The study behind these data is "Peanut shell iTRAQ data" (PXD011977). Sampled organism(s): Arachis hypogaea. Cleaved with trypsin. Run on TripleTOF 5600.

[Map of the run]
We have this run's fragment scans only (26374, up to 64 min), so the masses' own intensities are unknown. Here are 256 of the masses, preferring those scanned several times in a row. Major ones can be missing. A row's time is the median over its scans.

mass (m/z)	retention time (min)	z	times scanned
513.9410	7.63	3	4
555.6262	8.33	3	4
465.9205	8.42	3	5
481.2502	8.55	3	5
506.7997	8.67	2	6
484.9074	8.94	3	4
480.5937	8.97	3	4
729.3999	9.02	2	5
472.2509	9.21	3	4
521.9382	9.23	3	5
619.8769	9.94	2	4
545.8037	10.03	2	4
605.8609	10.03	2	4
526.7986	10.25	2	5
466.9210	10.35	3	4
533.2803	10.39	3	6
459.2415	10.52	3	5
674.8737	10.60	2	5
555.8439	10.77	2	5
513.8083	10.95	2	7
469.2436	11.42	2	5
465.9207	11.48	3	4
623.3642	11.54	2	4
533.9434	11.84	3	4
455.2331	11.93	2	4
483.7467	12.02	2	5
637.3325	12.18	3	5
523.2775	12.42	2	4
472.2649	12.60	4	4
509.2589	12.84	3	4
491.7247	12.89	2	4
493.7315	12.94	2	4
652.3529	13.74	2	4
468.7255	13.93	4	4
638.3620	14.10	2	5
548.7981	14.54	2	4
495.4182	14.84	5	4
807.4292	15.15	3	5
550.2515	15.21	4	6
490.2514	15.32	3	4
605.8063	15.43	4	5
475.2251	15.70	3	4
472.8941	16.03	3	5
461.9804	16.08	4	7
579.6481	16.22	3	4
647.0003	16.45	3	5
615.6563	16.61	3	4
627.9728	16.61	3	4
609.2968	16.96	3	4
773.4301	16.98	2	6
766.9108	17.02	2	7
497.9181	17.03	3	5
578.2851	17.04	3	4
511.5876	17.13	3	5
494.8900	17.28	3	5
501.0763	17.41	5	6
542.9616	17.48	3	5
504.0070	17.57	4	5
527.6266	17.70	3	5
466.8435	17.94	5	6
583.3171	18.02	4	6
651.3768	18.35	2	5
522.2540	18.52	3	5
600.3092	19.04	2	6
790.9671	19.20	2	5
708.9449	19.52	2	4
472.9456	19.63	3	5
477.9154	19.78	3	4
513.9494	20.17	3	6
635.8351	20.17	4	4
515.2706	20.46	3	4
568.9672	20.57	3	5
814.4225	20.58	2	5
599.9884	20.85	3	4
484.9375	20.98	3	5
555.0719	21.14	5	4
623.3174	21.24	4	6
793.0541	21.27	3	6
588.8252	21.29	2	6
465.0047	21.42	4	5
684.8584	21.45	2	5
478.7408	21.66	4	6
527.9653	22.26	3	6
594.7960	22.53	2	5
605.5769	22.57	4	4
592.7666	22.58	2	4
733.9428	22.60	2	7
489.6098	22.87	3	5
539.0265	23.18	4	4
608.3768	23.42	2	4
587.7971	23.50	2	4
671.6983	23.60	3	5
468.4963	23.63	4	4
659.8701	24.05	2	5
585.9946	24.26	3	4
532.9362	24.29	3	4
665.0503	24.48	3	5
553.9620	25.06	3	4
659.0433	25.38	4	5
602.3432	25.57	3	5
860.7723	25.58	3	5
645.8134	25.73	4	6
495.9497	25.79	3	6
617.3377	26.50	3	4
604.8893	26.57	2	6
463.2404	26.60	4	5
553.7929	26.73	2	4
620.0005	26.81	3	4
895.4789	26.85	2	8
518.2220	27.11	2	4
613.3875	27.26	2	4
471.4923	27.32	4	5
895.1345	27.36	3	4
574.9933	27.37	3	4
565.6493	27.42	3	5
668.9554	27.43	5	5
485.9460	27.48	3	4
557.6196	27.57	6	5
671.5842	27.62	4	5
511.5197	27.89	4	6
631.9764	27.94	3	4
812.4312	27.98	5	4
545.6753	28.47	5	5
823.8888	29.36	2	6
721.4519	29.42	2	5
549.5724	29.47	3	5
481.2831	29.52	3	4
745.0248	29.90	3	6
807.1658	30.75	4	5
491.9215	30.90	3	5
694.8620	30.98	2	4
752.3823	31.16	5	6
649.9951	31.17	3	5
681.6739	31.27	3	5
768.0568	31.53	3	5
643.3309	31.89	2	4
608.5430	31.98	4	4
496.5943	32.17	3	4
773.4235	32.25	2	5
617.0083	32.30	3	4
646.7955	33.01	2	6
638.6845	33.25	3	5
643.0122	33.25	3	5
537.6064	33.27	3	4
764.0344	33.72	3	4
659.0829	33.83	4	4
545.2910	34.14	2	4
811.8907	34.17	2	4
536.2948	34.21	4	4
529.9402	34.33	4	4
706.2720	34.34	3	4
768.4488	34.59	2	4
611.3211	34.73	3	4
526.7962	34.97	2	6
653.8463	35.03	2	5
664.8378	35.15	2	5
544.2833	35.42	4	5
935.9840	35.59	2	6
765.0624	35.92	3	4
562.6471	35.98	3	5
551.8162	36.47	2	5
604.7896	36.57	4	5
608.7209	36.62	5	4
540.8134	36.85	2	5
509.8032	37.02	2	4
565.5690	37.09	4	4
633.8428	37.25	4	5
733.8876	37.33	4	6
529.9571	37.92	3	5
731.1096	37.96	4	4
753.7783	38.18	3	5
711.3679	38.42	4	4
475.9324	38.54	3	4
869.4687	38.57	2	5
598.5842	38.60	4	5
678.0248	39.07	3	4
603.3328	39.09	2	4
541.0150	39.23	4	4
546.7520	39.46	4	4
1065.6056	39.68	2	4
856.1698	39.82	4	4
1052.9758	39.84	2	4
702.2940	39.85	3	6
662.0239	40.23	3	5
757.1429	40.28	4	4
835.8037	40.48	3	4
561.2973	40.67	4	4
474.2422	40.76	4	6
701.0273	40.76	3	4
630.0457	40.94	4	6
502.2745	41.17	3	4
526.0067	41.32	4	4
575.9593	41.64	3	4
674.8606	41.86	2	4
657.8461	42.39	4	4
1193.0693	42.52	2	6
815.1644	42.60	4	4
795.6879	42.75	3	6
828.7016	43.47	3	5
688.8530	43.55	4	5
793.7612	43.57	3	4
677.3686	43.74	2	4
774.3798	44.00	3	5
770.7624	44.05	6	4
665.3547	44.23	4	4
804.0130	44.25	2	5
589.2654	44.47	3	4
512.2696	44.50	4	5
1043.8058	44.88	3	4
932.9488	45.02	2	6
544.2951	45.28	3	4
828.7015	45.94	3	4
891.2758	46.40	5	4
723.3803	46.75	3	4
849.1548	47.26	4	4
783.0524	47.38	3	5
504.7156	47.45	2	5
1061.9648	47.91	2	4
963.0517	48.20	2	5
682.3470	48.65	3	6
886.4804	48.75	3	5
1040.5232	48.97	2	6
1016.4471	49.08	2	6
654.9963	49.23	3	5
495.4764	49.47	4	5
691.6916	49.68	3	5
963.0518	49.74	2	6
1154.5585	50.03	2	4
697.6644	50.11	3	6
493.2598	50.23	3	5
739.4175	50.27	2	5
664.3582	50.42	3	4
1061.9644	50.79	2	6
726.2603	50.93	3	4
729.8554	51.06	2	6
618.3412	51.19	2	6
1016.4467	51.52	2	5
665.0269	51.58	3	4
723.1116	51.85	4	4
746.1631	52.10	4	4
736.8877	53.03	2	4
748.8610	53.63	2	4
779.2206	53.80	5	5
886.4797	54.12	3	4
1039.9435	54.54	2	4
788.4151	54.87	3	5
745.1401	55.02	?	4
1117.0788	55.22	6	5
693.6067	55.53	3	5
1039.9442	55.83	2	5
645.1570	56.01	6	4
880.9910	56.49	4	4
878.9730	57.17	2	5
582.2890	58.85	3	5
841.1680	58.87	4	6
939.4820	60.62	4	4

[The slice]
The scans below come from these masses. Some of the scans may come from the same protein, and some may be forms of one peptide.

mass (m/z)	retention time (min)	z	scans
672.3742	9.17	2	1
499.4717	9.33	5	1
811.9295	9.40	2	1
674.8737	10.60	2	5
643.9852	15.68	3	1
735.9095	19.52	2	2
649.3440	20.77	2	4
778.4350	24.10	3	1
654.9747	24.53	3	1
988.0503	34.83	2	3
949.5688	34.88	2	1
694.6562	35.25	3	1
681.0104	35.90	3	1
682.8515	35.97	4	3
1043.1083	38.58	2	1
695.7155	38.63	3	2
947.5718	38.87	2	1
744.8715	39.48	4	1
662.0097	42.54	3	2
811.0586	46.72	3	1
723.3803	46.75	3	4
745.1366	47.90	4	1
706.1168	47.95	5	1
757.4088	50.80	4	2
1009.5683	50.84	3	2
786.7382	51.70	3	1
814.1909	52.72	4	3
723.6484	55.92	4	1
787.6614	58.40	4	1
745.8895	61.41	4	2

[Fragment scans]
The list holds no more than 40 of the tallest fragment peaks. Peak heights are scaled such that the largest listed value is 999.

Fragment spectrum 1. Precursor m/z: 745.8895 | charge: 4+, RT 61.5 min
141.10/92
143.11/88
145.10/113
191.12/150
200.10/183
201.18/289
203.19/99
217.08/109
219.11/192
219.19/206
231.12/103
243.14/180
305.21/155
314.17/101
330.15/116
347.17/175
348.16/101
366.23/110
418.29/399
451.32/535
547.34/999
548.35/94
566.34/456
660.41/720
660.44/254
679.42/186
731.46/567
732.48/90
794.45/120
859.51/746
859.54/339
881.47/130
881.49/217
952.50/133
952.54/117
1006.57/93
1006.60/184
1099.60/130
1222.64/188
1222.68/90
Identified fragments: 451.32 y1+ +K(+304.21) | 566.34 y2+ +D | 679.42 y3+ +L | 794.45 y4+ +D | 881.49 y5+ +S | 952.54 y6+ +A | 1099.60 y7+ +F | 418.29 b1+ +(+304.21)-L | 547.34 b2+ +E | 660.41 b3+ +L | 731.46 b4+ +A | 859.51 b5+ +Q | 1006.60 b6+ +F | 1222.68 b8+ +SE | 191.12 internal AF-CO | 200.10 internal AQ | 217.08 internal SE | 219.11 internal AF | 243.14 internal EL | 314.17 internal ELA | 330.15 internal EAF-H2O | 347.17 internal AQF | 348.16 internal EAF | 305.21 cleaved tag
Peptide: (+304.21)-LELAQFSELEAFAQFASDLDK(+304.21) (confident, 99%)
Protein: ATP synthase subunit alpha, chloroplastic (atpA, A0A191UJ70)

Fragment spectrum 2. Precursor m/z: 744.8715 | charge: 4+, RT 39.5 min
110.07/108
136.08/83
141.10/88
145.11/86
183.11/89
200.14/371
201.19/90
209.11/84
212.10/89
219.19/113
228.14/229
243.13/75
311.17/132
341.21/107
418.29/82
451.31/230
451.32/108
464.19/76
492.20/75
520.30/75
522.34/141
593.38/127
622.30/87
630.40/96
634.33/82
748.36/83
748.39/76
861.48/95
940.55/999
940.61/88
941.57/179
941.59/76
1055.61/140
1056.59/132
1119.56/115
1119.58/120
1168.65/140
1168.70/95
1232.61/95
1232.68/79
Identified fragments: 451.32 y1+ +K(+304.21) | 593.38 y3+ +AA | 520.30 b2+ +(+304.21)-SQ | 748.39 b4+ +NN | 861.48 b5+ +L | 1119.56 b7+ +EE
Peptide: (+304.21)-SQNNLEELYLMNDGISEEAAK(+304.21) (fairly confident, 90%)
Protein: WPP domain-containing protein (Ahy_B02g059146, A0A445AG80)

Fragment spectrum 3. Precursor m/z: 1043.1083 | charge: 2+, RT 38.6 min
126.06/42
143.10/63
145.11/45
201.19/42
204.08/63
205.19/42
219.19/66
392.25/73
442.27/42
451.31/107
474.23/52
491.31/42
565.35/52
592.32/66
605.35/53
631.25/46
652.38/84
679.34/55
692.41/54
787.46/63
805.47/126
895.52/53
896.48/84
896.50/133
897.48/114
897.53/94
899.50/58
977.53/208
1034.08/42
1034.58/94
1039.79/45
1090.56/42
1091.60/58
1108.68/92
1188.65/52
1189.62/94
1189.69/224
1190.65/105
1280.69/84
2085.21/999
Identified fragments: 451.31 y1+ +K(+304.21) | 565.35 y2+ +N | 652.38 y3+ +S | 896.50 y5+ +PF | 1108.68 y7+ +LV | 1280.69 y9+ +GD | 392.25 b1+ +(+304.21)-S | 491.31 b2+ +V | 605.35 b3+ +N | 805.47 b5+ +SL | 977.53 b7+ +GD | 1189.69 b9+ +LV | 787.46 b5-H2O+ | 1034.08 precursor-H2O++ | 1034.58 precursor-NH3++
Peptide: (+304.21)-SVNSLGDLVPFSNK(+304.21) (confident, 99%)
Protein: a variant or close relative of allene-oxide cyclase (Ahy_Scaffold8g108482, A0A444WNM3)

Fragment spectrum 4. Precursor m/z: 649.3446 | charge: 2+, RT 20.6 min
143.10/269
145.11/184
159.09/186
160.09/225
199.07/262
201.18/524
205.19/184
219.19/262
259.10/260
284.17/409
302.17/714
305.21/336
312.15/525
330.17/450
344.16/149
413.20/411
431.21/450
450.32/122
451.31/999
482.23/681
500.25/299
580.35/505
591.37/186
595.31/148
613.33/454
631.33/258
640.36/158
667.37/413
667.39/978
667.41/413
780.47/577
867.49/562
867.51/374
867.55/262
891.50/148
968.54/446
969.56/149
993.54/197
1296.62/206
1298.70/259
Identified fragments: 451.31 y1+ +K(+304.21) | 580.35 y2+ +E | 667.39 y3+ +S | 780.47 y4+ +L | 867.51 y5+ +S | 968.54 y6+ +T | 330.17 b3+ +(+42.01)-SSL | 431.21 b4+ +T | 631.33 b6+ +SL | 199.07 b2-H2O+ | 312.15 b3-H2O+ | 413.20 b4-H2O+ | 613.33 b6-H2O+ | 302.17 a3+ | 640.36 precursor-H2O++ | 305.21 cleaved tag
Peptide: (+42.01)-SSLTSLSEK(+304.21) (confident, 99%)
Protein: a variant or close relative of Enoyl reductase (ER) domain-containing protein (Ahy_B03g067317, A0A445A6F4)

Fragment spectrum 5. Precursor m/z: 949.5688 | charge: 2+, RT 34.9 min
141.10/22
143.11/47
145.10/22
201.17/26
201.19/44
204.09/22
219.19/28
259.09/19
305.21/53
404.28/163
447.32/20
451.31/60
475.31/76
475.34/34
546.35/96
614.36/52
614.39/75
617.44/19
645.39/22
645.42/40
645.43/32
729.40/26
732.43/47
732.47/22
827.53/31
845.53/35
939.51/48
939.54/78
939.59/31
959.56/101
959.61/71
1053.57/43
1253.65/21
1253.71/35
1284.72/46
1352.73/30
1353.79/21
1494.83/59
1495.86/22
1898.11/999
Identified fragments: 451.31 y1+ +K(+304.21) | 614.36 y2+ +Y | 729.40 y3+ +D | 939.54 y5+ +PI | 1053.57 y6+ +N | 1253.71 y8+ +SL | 1352.73 y9+ +V | 1494.83 y11+ +AA | 404.28 b1+ +(+304.21)-V | 475.31 b2+ +A | 546.35 b3+ +A | 645.42 b4+ +V | 845.53 b6+ +SL | 959.56 b7+ +N | 1284.72 b10+ +PID | 827.53 b6-H2O+ | 447.32 a2+ | 1898.11 precursor+ | 305.21 cleaved tag
Peptide: (+304.21)-VAAVSLNPIDYK(+304.21) (confident, 99%)
Protein: Enoyl reductase (ER) domain-containing protein (Ahy_A06g029967, A0A445CUR8)

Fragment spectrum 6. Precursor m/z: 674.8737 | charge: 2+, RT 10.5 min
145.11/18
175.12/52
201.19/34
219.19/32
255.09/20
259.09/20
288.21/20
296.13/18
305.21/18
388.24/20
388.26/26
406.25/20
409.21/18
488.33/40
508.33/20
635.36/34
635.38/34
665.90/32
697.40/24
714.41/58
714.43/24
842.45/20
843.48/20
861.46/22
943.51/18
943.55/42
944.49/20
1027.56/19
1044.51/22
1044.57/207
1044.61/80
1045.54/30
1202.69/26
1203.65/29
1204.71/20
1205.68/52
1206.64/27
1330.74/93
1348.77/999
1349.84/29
Identified fragments: 175.12 y1+ +R | 288.21 y2+ +I | 488.33 y4+ +SI | 714.41 y6+ +PE | 943.51 y8+ +TQ | 406.25 b1+ +(+304.21)-T | 635.38 b3+ +TQ | 861.46 b5+ +PE | 697.40 y6-NH3+ | 1044.57 b7-NH3+ | 1348.77 precursor+
Peptide: (+304.21)-TTQPESIIR (confident, 99%)
Protein: Uncharacterized protein (Ahy_B06g080530, A0A444YI88)

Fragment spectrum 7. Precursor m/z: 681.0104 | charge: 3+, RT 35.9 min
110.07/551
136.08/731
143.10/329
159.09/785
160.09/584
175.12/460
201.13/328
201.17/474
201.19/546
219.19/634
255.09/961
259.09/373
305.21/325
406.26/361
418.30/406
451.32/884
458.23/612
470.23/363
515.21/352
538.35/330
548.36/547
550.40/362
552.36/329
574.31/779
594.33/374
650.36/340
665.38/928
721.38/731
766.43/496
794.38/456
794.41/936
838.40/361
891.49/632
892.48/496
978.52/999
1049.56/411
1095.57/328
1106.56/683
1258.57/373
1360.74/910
Identified fragments: 175.12 y1+ +R | 574.31 y4+ +WNV | 721.38 y5+ +F | 891.49 y7+ +GI | 978.52 y8+ +S | 1049.56 y9+ +A | 406.26 b1+ +(+304.21)-T | 594.33 b3+ +ST | 665.38 b4+ +A | 794.41 b5+ +E | 159.09 imm W | 305.21 cleaved tag
Peptide: (+304.21)-TSTAEPTASGIFWNVR (confident, 99%)
Protein: Peptide N-acetyl-beta-D-glucosaminyl asparaginase amidase A N-terminal domain-containing protein (Ahy_A07g031817, A0A445C531)

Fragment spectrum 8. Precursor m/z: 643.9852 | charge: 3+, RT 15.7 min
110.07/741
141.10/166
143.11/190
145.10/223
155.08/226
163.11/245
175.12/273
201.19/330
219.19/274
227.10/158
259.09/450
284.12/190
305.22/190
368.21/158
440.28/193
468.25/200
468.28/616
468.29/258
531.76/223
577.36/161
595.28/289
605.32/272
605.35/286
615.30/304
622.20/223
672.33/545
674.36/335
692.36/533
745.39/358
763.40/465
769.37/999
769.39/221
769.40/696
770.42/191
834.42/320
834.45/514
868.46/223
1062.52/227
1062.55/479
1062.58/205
Identified fragments: 175.12 y1+ +R | 615.30 y5+ | 672.33 y6+ +G | 769.39 y7+ +P | 868.46 y8+ +V | 468.28 b1+ +(+304.21)-Y | 692.36 b3+ +HS | 763.40 b4+ +A | 834.45 b5+ +A | 1062.55 b7+ +ID | 674.36 b3-H2O+ | 745.39 b4-H2O+ | 440.28 a1+ | 155.08 internal PG | 227.10 internal PE | 284.12 internal GPE | 110.07 imm H | 305.22 cleaved tag
Peptide: (+304.21)-YHSAAIDVPGPEVDR (confident, 99%)
Protein: 3-cyanoalanine hydratase (Ahy_B03g066445, A0A445A437)

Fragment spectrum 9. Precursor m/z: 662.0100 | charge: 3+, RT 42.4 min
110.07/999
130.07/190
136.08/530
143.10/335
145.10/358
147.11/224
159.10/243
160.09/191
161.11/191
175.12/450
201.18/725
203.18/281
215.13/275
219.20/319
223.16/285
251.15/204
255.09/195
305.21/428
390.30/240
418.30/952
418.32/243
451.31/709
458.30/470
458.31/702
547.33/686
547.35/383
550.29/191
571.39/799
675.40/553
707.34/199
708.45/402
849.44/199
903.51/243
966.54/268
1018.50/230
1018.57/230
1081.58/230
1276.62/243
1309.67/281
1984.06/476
Identified fragments: 175.12 y1+ +R | 458.31 y4+ +LGI | 571.39 y5+ +I | 708.45 y6+ +H | 966.54 y8+ +EE | 1081.58 y9+ +D | 1309.67 y11+ +LD | 418.30 b1+ +(+304.21)-L | 547.35 b2+ +E | 675.40 b3+ +Q | 903.51 b5+ +LD | 1276.62 b8+ +DEE | 707.34 b9++ +H | 390.30 a1+ | 1984.06 precursor+ | 223.16 internal HI-CO | 251.15 internal HI | 110.07 imm H
Peptide: (+304.21)-LEQLDDEEHILGIR (confident, 99%)
Protein: Pathogenesis-induced protein (PIP, B5LNQ2)

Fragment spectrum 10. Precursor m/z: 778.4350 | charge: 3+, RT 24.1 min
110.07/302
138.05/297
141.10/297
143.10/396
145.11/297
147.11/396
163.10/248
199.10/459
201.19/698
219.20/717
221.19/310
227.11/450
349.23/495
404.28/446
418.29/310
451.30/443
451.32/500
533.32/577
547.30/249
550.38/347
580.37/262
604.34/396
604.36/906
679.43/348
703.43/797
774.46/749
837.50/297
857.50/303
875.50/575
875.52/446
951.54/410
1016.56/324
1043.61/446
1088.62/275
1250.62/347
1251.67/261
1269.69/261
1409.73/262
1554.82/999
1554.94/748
Identified fragments: 451.32 y1+ +K(+304.21) | 550.38 y2+ +V | 679.43 y3+ +E | 837.50 y5+ +SA | 951.54 y6+ +N | 404.28 b1+ +(+304.21)-V | 533.32 b2+ +E | 604.36 b3+ +A | 703.43 b4+ +V | 774.46 b5+ +A | 875.52 b6+ +T | 1043.61 b8+ +PA | 1269.69 b10+ +PE | 857.50 b6-H2O+ | 1251.67 b10-H2O+
Peptide: (+304.21)-VEAVATPAPEINSAEVK(+304.21) (confident, 99%)
Protein: Rhodanese domain-containing protein (Ahy_B06g081447, A0A444YL53)

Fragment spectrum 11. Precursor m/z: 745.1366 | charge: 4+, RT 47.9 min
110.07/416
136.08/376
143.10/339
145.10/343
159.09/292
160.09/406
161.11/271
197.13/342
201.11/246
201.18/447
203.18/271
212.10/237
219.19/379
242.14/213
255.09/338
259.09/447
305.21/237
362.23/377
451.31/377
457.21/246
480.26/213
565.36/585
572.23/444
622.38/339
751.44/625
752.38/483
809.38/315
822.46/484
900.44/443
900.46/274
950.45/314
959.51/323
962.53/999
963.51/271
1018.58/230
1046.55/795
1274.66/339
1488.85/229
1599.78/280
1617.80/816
Identified fragments: 565.36 y2+ +NK(+304.21) | 751.44 y3+ +W | 962.53 y5+ +PN | 362.23 b1+ +(+304.21)-G | 622.38 b3+ +LF | 822.46 b5+ +AE | 959.51 b6+ +H | 480.26 b6++ | 1046.55 b7+ +S | 1274.66 b9+ +PM | 1617.80 b12+ +LDD | 1599.78 b12-H2O+ | 900.46 b14-H2O++ | 197.13 internal VP | 212.10 internal PN | 457.21 internal PMLD | 110.07 imm H | 159.09 imm W
Peptide: (+304.21)-GLFAEHSPMLDDISVVPNWNK(+304.21) (confident, 99%)
Protein: Serine/threonine-protein phosphatase 2A activator (Ahy_A03g017035, A0A445E5B9)

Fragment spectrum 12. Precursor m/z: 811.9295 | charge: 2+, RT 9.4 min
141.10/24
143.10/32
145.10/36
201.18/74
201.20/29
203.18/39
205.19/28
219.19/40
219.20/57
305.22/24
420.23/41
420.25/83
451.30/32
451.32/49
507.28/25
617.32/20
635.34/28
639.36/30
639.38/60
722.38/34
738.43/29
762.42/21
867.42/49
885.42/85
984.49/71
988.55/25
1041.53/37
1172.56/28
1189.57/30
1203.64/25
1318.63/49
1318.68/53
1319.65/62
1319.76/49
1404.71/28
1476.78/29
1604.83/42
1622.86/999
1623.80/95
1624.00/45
Identified fragments: 451.32 y1+ +K(+304.21) | 639.38 y3+ +GM | 988.55 y6+ +SYV | 1203.64 y8+ +SQ | 420.25 b1+ +(+304.21)-D | 507.28 b2+ +S | 635.34 b3+ +Q | 885.42 b5+ +SY | 984.49 b6+ +V | 1041.53 b7+ +G | 1172.56 b8+ +M | 617.32 b3-H2O+ | 867.42 b5-H2O+ | 305.22 cleaved tag
Peptide: (+304.21)-DSQSYVGMK(+304.21) (confident, 99%)
Protein: Uncharacterized protein (Ahy_B06g080530, A0A444YI88)

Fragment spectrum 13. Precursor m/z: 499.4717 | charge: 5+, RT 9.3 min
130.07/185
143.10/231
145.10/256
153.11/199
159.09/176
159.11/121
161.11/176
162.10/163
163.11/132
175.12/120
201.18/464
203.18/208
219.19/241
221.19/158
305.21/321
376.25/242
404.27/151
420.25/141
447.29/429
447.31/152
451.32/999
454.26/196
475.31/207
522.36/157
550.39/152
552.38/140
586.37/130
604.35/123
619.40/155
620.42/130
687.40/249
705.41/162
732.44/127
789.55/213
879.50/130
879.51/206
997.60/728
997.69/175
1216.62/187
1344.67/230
Identified fragments: none
Peptide: unidentified

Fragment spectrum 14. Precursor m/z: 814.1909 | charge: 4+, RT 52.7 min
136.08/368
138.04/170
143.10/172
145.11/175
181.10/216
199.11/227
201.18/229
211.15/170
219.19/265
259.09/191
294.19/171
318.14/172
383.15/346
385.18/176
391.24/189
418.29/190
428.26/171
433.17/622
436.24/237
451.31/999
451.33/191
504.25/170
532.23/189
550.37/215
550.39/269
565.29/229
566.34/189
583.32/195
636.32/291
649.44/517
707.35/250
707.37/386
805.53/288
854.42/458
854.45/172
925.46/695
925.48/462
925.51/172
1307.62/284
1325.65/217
Identified fragments: 550.39 y2+ +VK(+304.21) | 805.53 y5+ +GVV | 565.29 b2+ +(+304.21)-ME | 636.32 b3+ +A | 707.37 b4+ +A | 854.45 b5+ +F | 925.48 b6+ +A | 1325.65 b10+ | 1307.62 b10-H2O+ | 318.14 internal PGY | 433.17 internal PGYD | 136.08 imm Y
Peptide: (+304.21)-MEAAFAPTDSPLPTIPGYDVAGVVVK(+304.21) (fairly confident, 90%)
Protein: Enoyl reductase (ER) domain-containing protein (Ahy_A06g029967, A0A445CUR8)

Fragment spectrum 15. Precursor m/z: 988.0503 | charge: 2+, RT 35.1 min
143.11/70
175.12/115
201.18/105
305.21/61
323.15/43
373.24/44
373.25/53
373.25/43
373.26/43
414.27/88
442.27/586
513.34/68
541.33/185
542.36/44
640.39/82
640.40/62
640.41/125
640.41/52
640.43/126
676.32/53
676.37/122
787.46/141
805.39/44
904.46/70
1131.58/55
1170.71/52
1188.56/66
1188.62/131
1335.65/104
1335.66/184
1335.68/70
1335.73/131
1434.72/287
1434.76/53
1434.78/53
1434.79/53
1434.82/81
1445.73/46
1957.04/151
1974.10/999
Identified fragments: 175.12 y1+ +R | 373.25 y3+ +VV | 805.39 y7+ | 904.46 y8+ +V | 1131.58 y10+ +QV | 1188.62 y11+ +G | 1335.66 y12+ +F | 1434.72 y13+ +V | 442.27 b1+ +(+304.21)-H | 541.33 b2+ +V | 640.41 b3+ +V | 1170.71 b8+ | 513.34 a2+ | 305.21 cleaved tag
Peptide: (+304.21)-HVVFGQVVEGMDVVR (confident, 99%)
Protein: a variant or close relative of Peptidyl-prolyl cis-trans isomerase (Ahy_B09g098848, A0A444XS96)

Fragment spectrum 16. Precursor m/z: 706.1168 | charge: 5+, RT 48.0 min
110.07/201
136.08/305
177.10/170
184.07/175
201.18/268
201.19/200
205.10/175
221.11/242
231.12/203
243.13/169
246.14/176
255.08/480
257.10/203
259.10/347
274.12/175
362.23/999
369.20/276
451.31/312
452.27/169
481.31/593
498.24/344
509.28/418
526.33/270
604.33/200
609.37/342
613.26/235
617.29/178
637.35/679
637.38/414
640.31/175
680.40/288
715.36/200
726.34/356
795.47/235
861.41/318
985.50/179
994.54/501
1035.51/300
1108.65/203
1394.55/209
Identified fragments: 369.20 y3+ +HGR | 498.24 y4+ +E | 613.26 y5+ +D | 205.10 y5+++ | 726.34 y6+ +I | 362.23 b1+ +(+304.21)-G | 985.50 b7+ | 481.31 a2+ | 609.37 a3+ | 110.07 imm H | 136.08 imm Y
Peptide: (+304.21)-GFQFGSGFAGTFLTGSEHNDEFYIDEHGR (tentative, 60%)
Protein: Chorismate synthase (Ahy_B06g080762, A0A444YJ24), if the peptide is right

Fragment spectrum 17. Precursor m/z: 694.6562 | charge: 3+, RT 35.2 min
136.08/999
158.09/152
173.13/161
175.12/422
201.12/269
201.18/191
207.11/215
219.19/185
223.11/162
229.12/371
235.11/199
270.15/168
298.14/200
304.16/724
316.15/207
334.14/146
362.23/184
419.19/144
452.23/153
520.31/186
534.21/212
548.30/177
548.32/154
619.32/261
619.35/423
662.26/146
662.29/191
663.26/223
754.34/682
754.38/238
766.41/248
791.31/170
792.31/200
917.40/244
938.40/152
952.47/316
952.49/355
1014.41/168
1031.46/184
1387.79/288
Identified fragments: 175.12 y1+ +R | 452.23 y4+ +GYG | 754.34 y8+ | 917.40 y9+ +Y | 1031.46 y10+ +N | 548.32 b2+ +(+304.21)-GW | 619.35 b3+ +A | 766.41 b4+ +F | 952.49 b6+ +AD | 158.09 y1-NH3+ | 1014.41 y10-NH3+ | 520.31 a2+ | 334.14 internal FAD | 136.08 imm Y
Peptide: (+304.21)-GWAFADVNYGGSTGYGR (confident, 99%)
Protein: Peptidase S9 prolyl oligopeptidase catalytic domain-containing protein (Ahy_A01g004744, A0A445EWZ1)

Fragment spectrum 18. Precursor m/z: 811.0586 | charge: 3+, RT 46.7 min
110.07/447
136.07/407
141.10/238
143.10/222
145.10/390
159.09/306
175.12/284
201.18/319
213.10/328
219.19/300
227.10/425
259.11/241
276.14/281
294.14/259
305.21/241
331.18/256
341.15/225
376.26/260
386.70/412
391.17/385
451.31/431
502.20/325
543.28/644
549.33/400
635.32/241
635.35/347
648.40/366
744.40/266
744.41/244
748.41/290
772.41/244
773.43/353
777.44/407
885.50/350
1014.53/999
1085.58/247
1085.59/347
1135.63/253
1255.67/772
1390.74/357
Identified fragments: 294.14 y2+ +QF | 376.26 b1+ +(+304.21)-A | 635.35 b4+ +MAG | 772.41 b5+ +H | 386.70 b5++ | 885.50 b6+ +L | 1014.53 b7+ +E | 1085.58 b8+ +A | 543.28 b8++ | 1255.67 b10+ +LG | 744.41 a5+ | 110.07 imm H | 136.07 imm Y | 305.21 cleaved tag
Peptide: (+304.21)-AMAGHLEALGYAPEM(+15.99)QFQF (fairly confident, 90%)
Protein: NADH-cytochrome b5 reductase (Ahy_A06g028971, A0A445CS99)

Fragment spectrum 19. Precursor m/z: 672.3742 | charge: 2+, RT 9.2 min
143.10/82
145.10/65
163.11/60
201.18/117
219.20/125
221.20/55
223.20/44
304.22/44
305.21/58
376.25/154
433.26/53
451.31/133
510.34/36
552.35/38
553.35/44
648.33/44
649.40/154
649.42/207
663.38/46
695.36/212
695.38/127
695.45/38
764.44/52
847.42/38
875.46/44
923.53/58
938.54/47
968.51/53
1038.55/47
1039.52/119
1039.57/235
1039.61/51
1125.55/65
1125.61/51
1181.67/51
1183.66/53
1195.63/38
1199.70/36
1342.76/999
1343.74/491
Identified fragments: 451.31 y1+ +K(+304.21) | 552.35 y2+ +T | 649.42 y3+ +P | 764.44 y4+ +D | 968.51 y6+ +GF | 376.25 b1+ +(+304.21)-A | 433.26 b2+ +G | 695.36 b4+ +FD | 663.38 precursor-H2O++ | 305.21 cleaved tag
Peptide: (+304.21)-AGFDPTK(+304.21) (leaning, 80%)
Protein: NAD(P)-binding domain-containing protein (Ahy_A04g019770, A0A445DGI7), if the peptide is right

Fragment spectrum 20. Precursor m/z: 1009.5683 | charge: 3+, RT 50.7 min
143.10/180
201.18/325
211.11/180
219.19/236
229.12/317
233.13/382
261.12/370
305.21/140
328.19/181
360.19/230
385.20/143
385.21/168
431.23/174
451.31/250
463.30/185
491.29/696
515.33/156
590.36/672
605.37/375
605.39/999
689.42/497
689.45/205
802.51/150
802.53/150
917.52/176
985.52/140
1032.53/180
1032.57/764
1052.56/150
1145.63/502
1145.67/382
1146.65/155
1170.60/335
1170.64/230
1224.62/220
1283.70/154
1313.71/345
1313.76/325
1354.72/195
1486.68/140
Identified fragments: 451.31 y1+ +K(+304.21) | 605.39 y3+ +PG | 985.52 y6+ +ENH | 1170.60 y9+ +GGA | 1283.70 y10+ +I | 1354.72 y11+ +A | 491.29 b1+ +(+304.21)-W | 590.36 b2+ +V | 689.42 b3+ +V | 802.51 b4+ +I | 917.52 b5+ +D | 1032.57 b6+ +D | 1145.67 b7+ +L | 1313.76 b9+ +PA | 463.30 a1+ | 229.12 internal ID | 261.12 internal PY | 360.19 internal PYV | 431.23 internal APYV | 305.21 cleaved tag
Peptide: (+304.21)-WVVIDDLPAPYVAIGGAENHPGK(+304.21) (confident, 99%)
Protein: Uncharacterized protein (Ahy_A05g023774, A0A445D4G8)

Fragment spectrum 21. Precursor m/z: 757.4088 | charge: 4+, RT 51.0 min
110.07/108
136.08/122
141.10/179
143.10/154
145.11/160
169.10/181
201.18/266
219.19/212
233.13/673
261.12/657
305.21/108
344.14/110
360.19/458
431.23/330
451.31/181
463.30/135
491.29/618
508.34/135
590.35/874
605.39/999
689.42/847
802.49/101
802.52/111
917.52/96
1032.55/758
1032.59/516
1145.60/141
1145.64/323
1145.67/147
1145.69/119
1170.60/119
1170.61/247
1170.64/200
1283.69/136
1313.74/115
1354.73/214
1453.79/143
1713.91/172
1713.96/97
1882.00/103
Same neutral mass as scan 20, at another charge and at about the same time. Shared peaks include that scan's b5+, b6+, b9+, y1+, y3+, y9+, y10+ and y11+.
Identified fragments: 451.31 y1+ +K(+304.21) | 508.34 y2+ +G | 605.39 y3+ +P | 1170.61 y9+ | 1283.69 y10+ +I | 1354.73 y11+ +A | 1453.79 y12+ +V | 1713.91 y14+ +PY | 1882.00 y16+ +PA | 491.29 b1+ +(+304.21)-W | 590.35 b2+ +V | 689.42 b3+ +V | 802.52 b4+ +I | 917.52 b5+ +D | 1032.55 b6+ +D | 1145.64 b7+ +L | 1313.74 b9+ +PA | 463.30 a1+ | 141.10 internal PA-CO | 169.10 internal PA | 233.13 internal PY-CO | 261.12 internal PY | 344.14 internal IDD | 431.23 internal APYV | 110.07 imm H | 136.08 imm Y | 305.21 cleaved tag
Peptide: (+304.21)-WVVIDDLPAPYVAIGGAENHPGK(+304.21) (confident, 99%)
Protein: Uncharacterized protein (Ahy_A05g023774, A0A445D4G8)

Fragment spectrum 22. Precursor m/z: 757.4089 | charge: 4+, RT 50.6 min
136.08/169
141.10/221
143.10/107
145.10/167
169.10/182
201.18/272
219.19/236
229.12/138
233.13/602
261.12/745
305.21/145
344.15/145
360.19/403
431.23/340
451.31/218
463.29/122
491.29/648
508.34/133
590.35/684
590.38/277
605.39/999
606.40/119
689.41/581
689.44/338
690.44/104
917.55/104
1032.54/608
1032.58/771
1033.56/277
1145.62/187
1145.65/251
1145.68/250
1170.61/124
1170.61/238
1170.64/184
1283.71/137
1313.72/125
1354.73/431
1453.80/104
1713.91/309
Same precursor as scan 21 and at about the same time. Recurring here: scan 21's y1+, y2+, y3+, y9+, y10+, y11+, y12+ and y14+.
Identified fragments: 451.31 y1+ +K(+304.21) | 508.34 y2+ +G | 605.39 y3+ +P | 1170.61 y9+ | 1283.71 y10+ +I | 1354.73 y11+ +A | 1453.80 y12+ +V | 1713.91 y14+ +PY | 491.29 b1+ +(+304.21)-W | 590.35 b2+ +V | 689.44 b3+ +V | 917.55 b5+ +ID | 1032.58 b6+ +D | 1145.65 b7+ +L | 1313.72 b9+ +PA | 463.29 a1+ | 141.10 internal PA-CO | 169.10 internal PA | 229.12 internal ID | 233.13 internal PY-CO | 261.12 internal PY | 344.15 internal IDD | 360.19 internal PYV | 431.23 internal APYV | 136.08 imm Y | 305.21 cleaved tag
Peptide: (+304.21)-WVVIDDLPAPYVAIGGAENHPGK(+304.21) (confident, 99%)
Protein: Uncharacterized protein (Ahy_A05g023774, A0A445D4G8)

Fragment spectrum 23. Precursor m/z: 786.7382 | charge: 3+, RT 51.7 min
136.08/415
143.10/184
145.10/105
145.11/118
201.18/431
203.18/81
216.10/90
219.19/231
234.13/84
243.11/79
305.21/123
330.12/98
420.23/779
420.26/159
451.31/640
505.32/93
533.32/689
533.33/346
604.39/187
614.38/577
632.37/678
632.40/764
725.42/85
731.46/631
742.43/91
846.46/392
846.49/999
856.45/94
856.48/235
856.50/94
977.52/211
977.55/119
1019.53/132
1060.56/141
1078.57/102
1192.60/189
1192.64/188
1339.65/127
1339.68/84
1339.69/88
Identified fragments: 451.31 y1+ +K(+304.21) | 614.38 y2+ +Y | 742.43 y3+ +Q | 856.48 y4+ +N | 1019.53 y5+ +Y | 420.23 b1+ +(+304.21)-D | 533.32 b2+ +L | 632.40 b3+ +V | 731.46 b4+ +V | 846.49 b5+ +D | 977.52 b6+ +M | 1078.57 b7+ +T | 1192.64 b8+ +N | 1339.68 b9+ +F | 725.42 y3-NH3+ | 1060.56 b7-H2O+ | 505.32 a2+ | 604.39 a3+ | 136.08 imm Y
Peptide: (+304.21)-DLVVDMTNFYNQYK(+304.21) (confident, 99%)
Protein: Succinate dehydrogenase [ubiquinone] iron-sulfur subunit, mitochondrial (Ahy_B06g084911, A0A444YT04)

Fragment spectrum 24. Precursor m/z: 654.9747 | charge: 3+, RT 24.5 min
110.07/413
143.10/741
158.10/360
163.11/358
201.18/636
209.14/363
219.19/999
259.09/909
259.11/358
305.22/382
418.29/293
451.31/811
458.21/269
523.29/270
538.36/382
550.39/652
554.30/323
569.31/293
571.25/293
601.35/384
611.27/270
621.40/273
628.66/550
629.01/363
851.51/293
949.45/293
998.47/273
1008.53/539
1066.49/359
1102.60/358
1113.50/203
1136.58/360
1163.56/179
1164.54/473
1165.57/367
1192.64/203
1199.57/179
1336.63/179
Identified fragments: none
Peptide: unknown

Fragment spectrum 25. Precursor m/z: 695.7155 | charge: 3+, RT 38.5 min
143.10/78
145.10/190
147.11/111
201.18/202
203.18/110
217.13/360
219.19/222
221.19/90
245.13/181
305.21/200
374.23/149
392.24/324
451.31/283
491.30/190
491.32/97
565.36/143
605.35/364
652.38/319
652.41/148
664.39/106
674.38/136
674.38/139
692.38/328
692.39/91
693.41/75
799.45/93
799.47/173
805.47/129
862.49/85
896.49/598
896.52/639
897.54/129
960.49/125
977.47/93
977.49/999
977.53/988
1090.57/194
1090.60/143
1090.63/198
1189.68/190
Same neutral mass as scan 3, at another charge and at about the same time. Shared peaks include scan 3's b3+, b5+, b7+, b9+, y1+, y2+, y3+ and y5+.
Identified fragments: 451.31 y1+ +K(+304.21) | 565.36 y2+ +N | 652.38 y3+ +S | 799.45 y4+ +F | 896.52 y5+ +P | 392.24 b1+ +(+304.21)-S | 491.32 b2+ +V | 605.35 b3+ +N | 692.39 b4+ +S | 805.47 b5+ +L | 862.49 b6+ +G | 977.53 b7+ +D | 1090.60 b8+ +L | 1189.68 b9+ +V | 674.38 b4-H2O+ | 960.49 b7-NH3+ | 664.39 a4+ | 217.13 internal PF-CO | 245.13 internal PF
Peptide: (+304.21)-SVNSLGDLVPFSNK(+304.21) (confident, 99%)
Protein: a variant or close relative of allene-oxide cyclase (Ahy_Scaffold8g108482, A0A444WNM3)

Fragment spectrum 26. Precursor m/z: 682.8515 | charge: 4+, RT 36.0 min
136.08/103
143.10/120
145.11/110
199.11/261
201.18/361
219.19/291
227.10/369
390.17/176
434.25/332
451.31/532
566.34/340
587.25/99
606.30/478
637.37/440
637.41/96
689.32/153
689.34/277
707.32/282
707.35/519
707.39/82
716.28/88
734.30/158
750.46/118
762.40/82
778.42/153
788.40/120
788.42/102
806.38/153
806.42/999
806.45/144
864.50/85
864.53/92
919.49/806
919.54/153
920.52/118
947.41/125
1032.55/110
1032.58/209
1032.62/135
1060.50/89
Identified fragments: 451.31 y1+ +K(+304.21) | 566.34 y2+ +D | 637.37 y3+ +A | 750.46 y4+ +L | 864.50 y5+ +N | 434.25 b1+ +(+304.21)-E | 606.30 b3+ +GD | 707.35 b4+ +T | 806.42 b5+ +V | 919.49 b6+ +L | 1032.58 b7+ +L | 689.34 b4-H2O+ | 788.40 b5-H2O+ | 778.42 a5+ | 136.08 imm Y
Peptide: (+304.21)-EGDTVLLPEYGGTEVNLADK(+304.21) (confident, 99%)
Protein: Protein groES (Ahy_A10g047357, A0A445B2D9)

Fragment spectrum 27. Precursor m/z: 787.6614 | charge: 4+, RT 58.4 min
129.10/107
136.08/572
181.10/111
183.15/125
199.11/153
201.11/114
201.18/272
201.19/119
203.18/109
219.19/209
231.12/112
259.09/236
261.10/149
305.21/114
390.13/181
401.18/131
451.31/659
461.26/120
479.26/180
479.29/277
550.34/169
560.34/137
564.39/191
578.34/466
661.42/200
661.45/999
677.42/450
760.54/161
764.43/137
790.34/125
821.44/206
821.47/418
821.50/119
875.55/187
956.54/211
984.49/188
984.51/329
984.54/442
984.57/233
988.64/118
Identified fragments: 451.31 y1+ +K(+304.21) | 564.39 y2+ +L | 661.45 y3+ +P | 760.54 y4+ +V | 875.55 y5+ +D | 988.64 y6+ +L | 479.29 b2+ +(+304.21)-SS | 578.34 b3+ +V | 677.42 b4+ +V | 821.47 b6+ +SG | 984.54 b7+ +Y | 461.26 b2-H2O+ | 560.34 b3-H2O+ | 550.34 a3+ | 956.54 a7+ | 181.10 internal PT-H2O | 199.11 internal PT | 259.09 internal EE | 390.13 internal MEE | 401.18 internal PTMA | 136.08 imm Y
Peptide: (+304.21)-SSVVSGYPTMAMEEMVGVLDVPLK(+304.21) (fairly confident, 90%)
Protein: Amine oxidase (Ahy_A08g040399, A0A445BZ60)

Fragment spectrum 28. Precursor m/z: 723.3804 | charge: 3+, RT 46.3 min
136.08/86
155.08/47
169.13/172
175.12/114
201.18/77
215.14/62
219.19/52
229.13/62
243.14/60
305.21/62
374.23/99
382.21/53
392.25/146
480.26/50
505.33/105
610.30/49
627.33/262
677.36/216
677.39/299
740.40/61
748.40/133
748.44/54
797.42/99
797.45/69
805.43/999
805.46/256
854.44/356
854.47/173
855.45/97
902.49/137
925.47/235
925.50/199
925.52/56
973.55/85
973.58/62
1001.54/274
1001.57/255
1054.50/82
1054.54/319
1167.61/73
Identified fragments: 175.12 y1+ +R | 480.26 y4+ +AYA | 627.33 y5+ +F | 740.40 y6+ +I | 797.42 y7+ +G | 854.44 y8+ +G | 925.50 y9+ +A | 1054.54 y10+ +E | 1167.61 y11+ +I | 392.25 b1+ +(+304.21)-S | 505.33 b2+ +I | 677.39 b4+ +GD | 805.43 b6+ +AG | 902.49 b7+ +P | 1001.54 b8+ +V | 229.13 y2-NH3+ | 610.30 y5-NH3+ | 155.08 internal GP | 215.14 internal IE-CO | 243.14 internal IE | 136.08 imm Y | 305.21 cleaved tag
Peptide: (+304.21)-SIGDAGPVIEAGGIFAYAR (confident, 99%)
Protein: 3-isopropylmalate dehydratase (DS421_19g637470, A0A6B9V4X4)

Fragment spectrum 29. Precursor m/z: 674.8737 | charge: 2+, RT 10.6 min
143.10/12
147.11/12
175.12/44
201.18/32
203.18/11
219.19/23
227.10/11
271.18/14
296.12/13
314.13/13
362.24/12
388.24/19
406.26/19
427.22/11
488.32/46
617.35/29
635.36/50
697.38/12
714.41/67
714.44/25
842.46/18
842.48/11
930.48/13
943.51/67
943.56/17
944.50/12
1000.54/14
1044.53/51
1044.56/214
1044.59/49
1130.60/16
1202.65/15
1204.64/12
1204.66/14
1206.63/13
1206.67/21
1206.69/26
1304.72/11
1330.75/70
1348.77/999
The same precursor as scan 6 and at about the same time. Shared peaks include that scan's b1+, y1+, y4+, y6+ and y8+.
Identified fragments: 175.12 y1+ +R | 488.32 y4+ +SII | 617.35 y5+ +E | 714.41 y6+ +P | 842.46 y7+ +Q | 943.51 y8+ +T | 406.26 b1+ +(+304.21)-T | 635.36 b3+ +TQ | 271.18 y2-NH3+ | 697.38 y6-NH3+ | 930.48 b6-H2O+ | 1044.53 b7-NH3+ | 1348.77 precursor+ | 296.12 internal PES-H2O | 314.13 internal PES
Peptide: (+304.21)-TTQPESIIR (confident, 99%)
Protein: Uncharacterized protein (Ahy_B06g080530, A0A444YI88)

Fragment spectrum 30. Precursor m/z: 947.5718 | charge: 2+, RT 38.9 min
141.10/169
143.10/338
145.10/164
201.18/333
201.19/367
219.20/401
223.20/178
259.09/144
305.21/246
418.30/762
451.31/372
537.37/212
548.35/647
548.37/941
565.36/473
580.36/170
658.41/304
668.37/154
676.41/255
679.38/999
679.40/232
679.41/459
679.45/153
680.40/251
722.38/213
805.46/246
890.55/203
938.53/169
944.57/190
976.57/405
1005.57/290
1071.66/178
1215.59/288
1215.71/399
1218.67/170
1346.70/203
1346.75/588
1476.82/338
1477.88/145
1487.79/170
Identified fragments: 451.31 y1+ +K(+304.21) | 548.37 y2+ +P | 805.46 y4+ +EQ | 1005.57 y6+ +SL | 1215.71 y8+ +PI | 1476.82 y10+ +FN | 418.30 b1+ +(+304.21)-L | 565.36 b2+ +F | 679.41 b3+ +N | 976.57 b6+ +PIS | 1346.75 b9+ +LEQ | 658.41 y3-H2O+ | 1071.66 b7-H2O+ | 537.37 a2+ | 305.21 cleaved tag
Peptide: (+304.21)-LFNPISLEQPK(+304.21) (confident, 99%)
Protein: Amine oxidase (Ahy_A08g040399, A0A445BZ60)

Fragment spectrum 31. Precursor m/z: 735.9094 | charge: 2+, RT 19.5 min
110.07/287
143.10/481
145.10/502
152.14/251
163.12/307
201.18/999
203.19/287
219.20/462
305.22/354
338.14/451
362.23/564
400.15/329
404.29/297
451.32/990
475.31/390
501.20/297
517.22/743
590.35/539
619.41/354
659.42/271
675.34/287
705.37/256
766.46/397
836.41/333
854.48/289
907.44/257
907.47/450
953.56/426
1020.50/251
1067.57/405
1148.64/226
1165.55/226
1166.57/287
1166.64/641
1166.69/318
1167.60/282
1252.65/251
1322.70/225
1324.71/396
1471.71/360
Identified fragments: 451.32 y1+ +K(+304.21) | 362.23 b1+ +(+304.21)-G | 475.31 b2+ +I | 590.35 b3+ +D | 705.37 b4+ +D | 836.41 b5+ +M | 907.44 b6+ +A
Peptide: (+304.21)-GIDDMALK(+304.21) (confident, 99%)
Protein: T-complex protein 1 subunit alpha (DS421_19g665180, A0A6B9VD42)

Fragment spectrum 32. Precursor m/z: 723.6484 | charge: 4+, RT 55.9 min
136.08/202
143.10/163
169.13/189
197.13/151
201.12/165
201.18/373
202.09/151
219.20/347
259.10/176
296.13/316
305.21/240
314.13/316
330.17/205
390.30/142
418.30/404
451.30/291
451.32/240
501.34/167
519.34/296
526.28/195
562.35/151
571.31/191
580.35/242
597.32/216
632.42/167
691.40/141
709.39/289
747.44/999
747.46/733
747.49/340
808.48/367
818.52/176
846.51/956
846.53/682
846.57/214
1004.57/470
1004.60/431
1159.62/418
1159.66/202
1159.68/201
Identified fragments: 451.32 y1+ +K(+304.21) | 808.48 y4+ +VEE | 1004.60 y6+ +PV | 418.30 b1+ +(+304.21)-I | 519.34 b2+ +T | 632.42 b3+ +L | 747.46 b4+ +D | 846.53 b5+ +V | 1159.66 b8+ +PSE | 562.35 y2-H2O+ | 691.40 y3-H2O+ | 501.34 b2-H2O+ | 390.30 a1+ | 296.13 internal PSE-H2O | 314.13 internal PSE | 330.17 internal TLD
Peptide: (+304.21)-ITLDVPSELVALSNMPVVEEK(+304.21) (fairly confident, 90%)
Protein: Aminopeptidase (Ahy_A08g038721, A0A445BU74)

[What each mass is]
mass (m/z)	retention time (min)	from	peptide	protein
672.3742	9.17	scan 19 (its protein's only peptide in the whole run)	(+304.21)-AGFDPTK(+304.21) (uncertain)	NAD(P)-binding domain-containing protein (A0A445DGI7), if the peptide is right (rests on one peptide)
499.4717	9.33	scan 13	no label	-
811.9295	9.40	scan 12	(+304.21)-DSQSYVGMK(+304.21)	Uncharacterized protein (A0A444YI88)
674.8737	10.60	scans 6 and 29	(+304.21)-TTQPESIIR	Uncharacterized protein (A0A444YI88)
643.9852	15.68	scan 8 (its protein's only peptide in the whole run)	(+304.21)-YHSAAIDVPGPEVDR	3-cyanoalanine hydratase (A0A445A437) (rests on one peptide)
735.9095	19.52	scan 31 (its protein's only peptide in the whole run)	(+304.21)-GIDDMALK(+304.21)	T-complex protein 1 subunit alpha (A0A6B9VD42) (rests on one peptide)
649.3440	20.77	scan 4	(+42.01)-SSLTSLSEK(+304.21)	a variant or close relative of Enoyl reductase (ER) domain-containing protein (A0A445A6F4)
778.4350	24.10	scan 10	(+304.21)-VEAVATPAPEINSAEVK(+304.21)	Rhodanese domain-containing protein (A0A444YL53)
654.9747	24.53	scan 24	no label	-
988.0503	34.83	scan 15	(+304.21)-HVVFGQVVEGMDVVR	a variant or close relative of Peptidyl-prolyl cis-trans isomerase (A0A444XS96)
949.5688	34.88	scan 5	(+304.21)-VAAVSLNPIDYK(+304.21)	Enoyl reductase (ER) domain-containing protein (A0A445CUR8)
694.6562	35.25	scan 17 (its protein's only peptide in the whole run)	(+304.21)-GWAFADVNYGGSTGYGR	Peptidase S9 prolyl oligopeptidase catalytic domain-containing protein (A0A445EWZ1) (rests on one peptide)
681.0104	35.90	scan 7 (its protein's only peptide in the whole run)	(+304.21)-TSTAEPTASGIFWNVR	Peptide N-acetyl-beta-D-glucosaminyl asparaginase amidase A N-terminal domain-containing protein (A0A445C531) (rests on one peptide)
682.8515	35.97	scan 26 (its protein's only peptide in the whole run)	(+304.21)-EGDTVLLPEYGGTEVNLADK(+304.21)	Protein groES (A0A445B2D9) (rests on one peptide)
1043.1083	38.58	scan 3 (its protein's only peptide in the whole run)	(+304.21)-SVNSLGDLVPFSNK(+304.21)	a variant or close relative of allene-oxide cyclase (A0A444WNM3) (rests on one peptide)
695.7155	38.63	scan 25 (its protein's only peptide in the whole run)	(+304.21)-SVNSLGDLVPFSNK(+304.21)	a variant or close relative of allene-oxide cyclase (A0A444WNM3) (rests on one peptide)
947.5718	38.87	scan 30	(+304.21)-LFNPISLEQPK(+304.21)	Amine oxidase (A0A445BZ60)
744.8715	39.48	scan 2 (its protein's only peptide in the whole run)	(+304.21)-SQNNLEELYLMNDGISEEAAK(+304.21)	WPP domain-containing protein (A0A445AG80) (rests on one peptide)
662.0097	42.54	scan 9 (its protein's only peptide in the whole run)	(+304.21)-LEQLDDEEHILGIR	PIP (rests on one peptide)
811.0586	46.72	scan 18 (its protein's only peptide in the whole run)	(+304.21)-AMAGHLEALGYAPEM(+15.99)QFQF	NADH-cytochrome b5 reductase (A0A445CS99) (rests on one peptide)
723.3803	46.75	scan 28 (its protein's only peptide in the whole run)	(+304.21)-SIGDAGPVIEAGGIFAYAR	3-isopropylmalate dehydratase (A0A6B9V4X4) (rests on one peptide)
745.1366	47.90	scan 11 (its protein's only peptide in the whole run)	(+304.21)-GLFAEHSPMLDDISVVPNWNK(+304.21)	Serine/threonine-protein phosphatase 2A activator (A0A445E5B9) (rests on one peptide)
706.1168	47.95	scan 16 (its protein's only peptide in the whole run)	(+304.21)-GFQFGSGFAGTFLTGSEHNDEFYIDEHGR (uncertain)	Chorismate synthase (A0A444YJ24), if the peptide is right (rests on one peptide)
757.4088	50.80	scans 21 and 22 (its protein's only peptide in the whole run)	(+304.21)-WVVIDDLPAPYVAIGGAENHPGK(+304.21)	Uncharacterized protein (A0A445D4G8) (rests on one peptide)
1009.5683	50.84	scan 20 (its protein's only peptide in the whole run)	(+304.21)-WVVIDDLPAPYVAIGGAENHPGK(+304.21)	Uncharacterized protein (A0A445D4G8) (rests on one peptide)
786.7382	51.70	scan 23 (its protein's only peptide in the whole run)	(+304.21)-DLVVDMTNFYNQYK(+304.21)	Succinate dehydrogenase [ubiquinone] iron-sulfur subunit, mitochondrial (A0A444YT04) (rests on one peptide)
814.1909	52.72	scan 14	(+304.21)-MEAAFAPTDSPLPTIPGYDVAGVVVK(+304.21)	Enoyl reductase (ER) domain-containing protein (A0A445CUR8)
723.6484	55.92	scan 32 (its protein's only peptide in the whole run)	(+304.21)-ITLDVPSELVALSNMPVVEEK(+304.21)	Aminopeptidase (A0A445BU74) (rests on one peptide)
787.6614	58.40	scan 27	(+304.21)-SSVVSGYPTMAMEEMVGVLDVPLK(+304.21)	Amine oxidase (A0A445BZ60)
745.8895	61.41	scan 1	(+304.21)-LELAQFSELEAFAQFASDLDK(+304.21)	atpA

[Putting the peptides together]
- Scans 5 and 14: 2 peptides of Enoyl reductase (ER) domain-containing protein (Ahy_A06g029967, A0A445CUR8). These scans cover residues 44-55 and 57-82 of its 318 residues.
- Scans 6, 12 and 29: 2 peptides of Uncharacterized protein (Ahy_B06g080530, A0A444YI88). These scans cover residues 113-121 and 295-303 of its 395 residues.
- Scans 27 and 30: 2 peptides of Amine oxidase (Ahy_A08g040399, A0A445BZ60). These scans cover residues 169-192 and 296-306 of its 737 residues.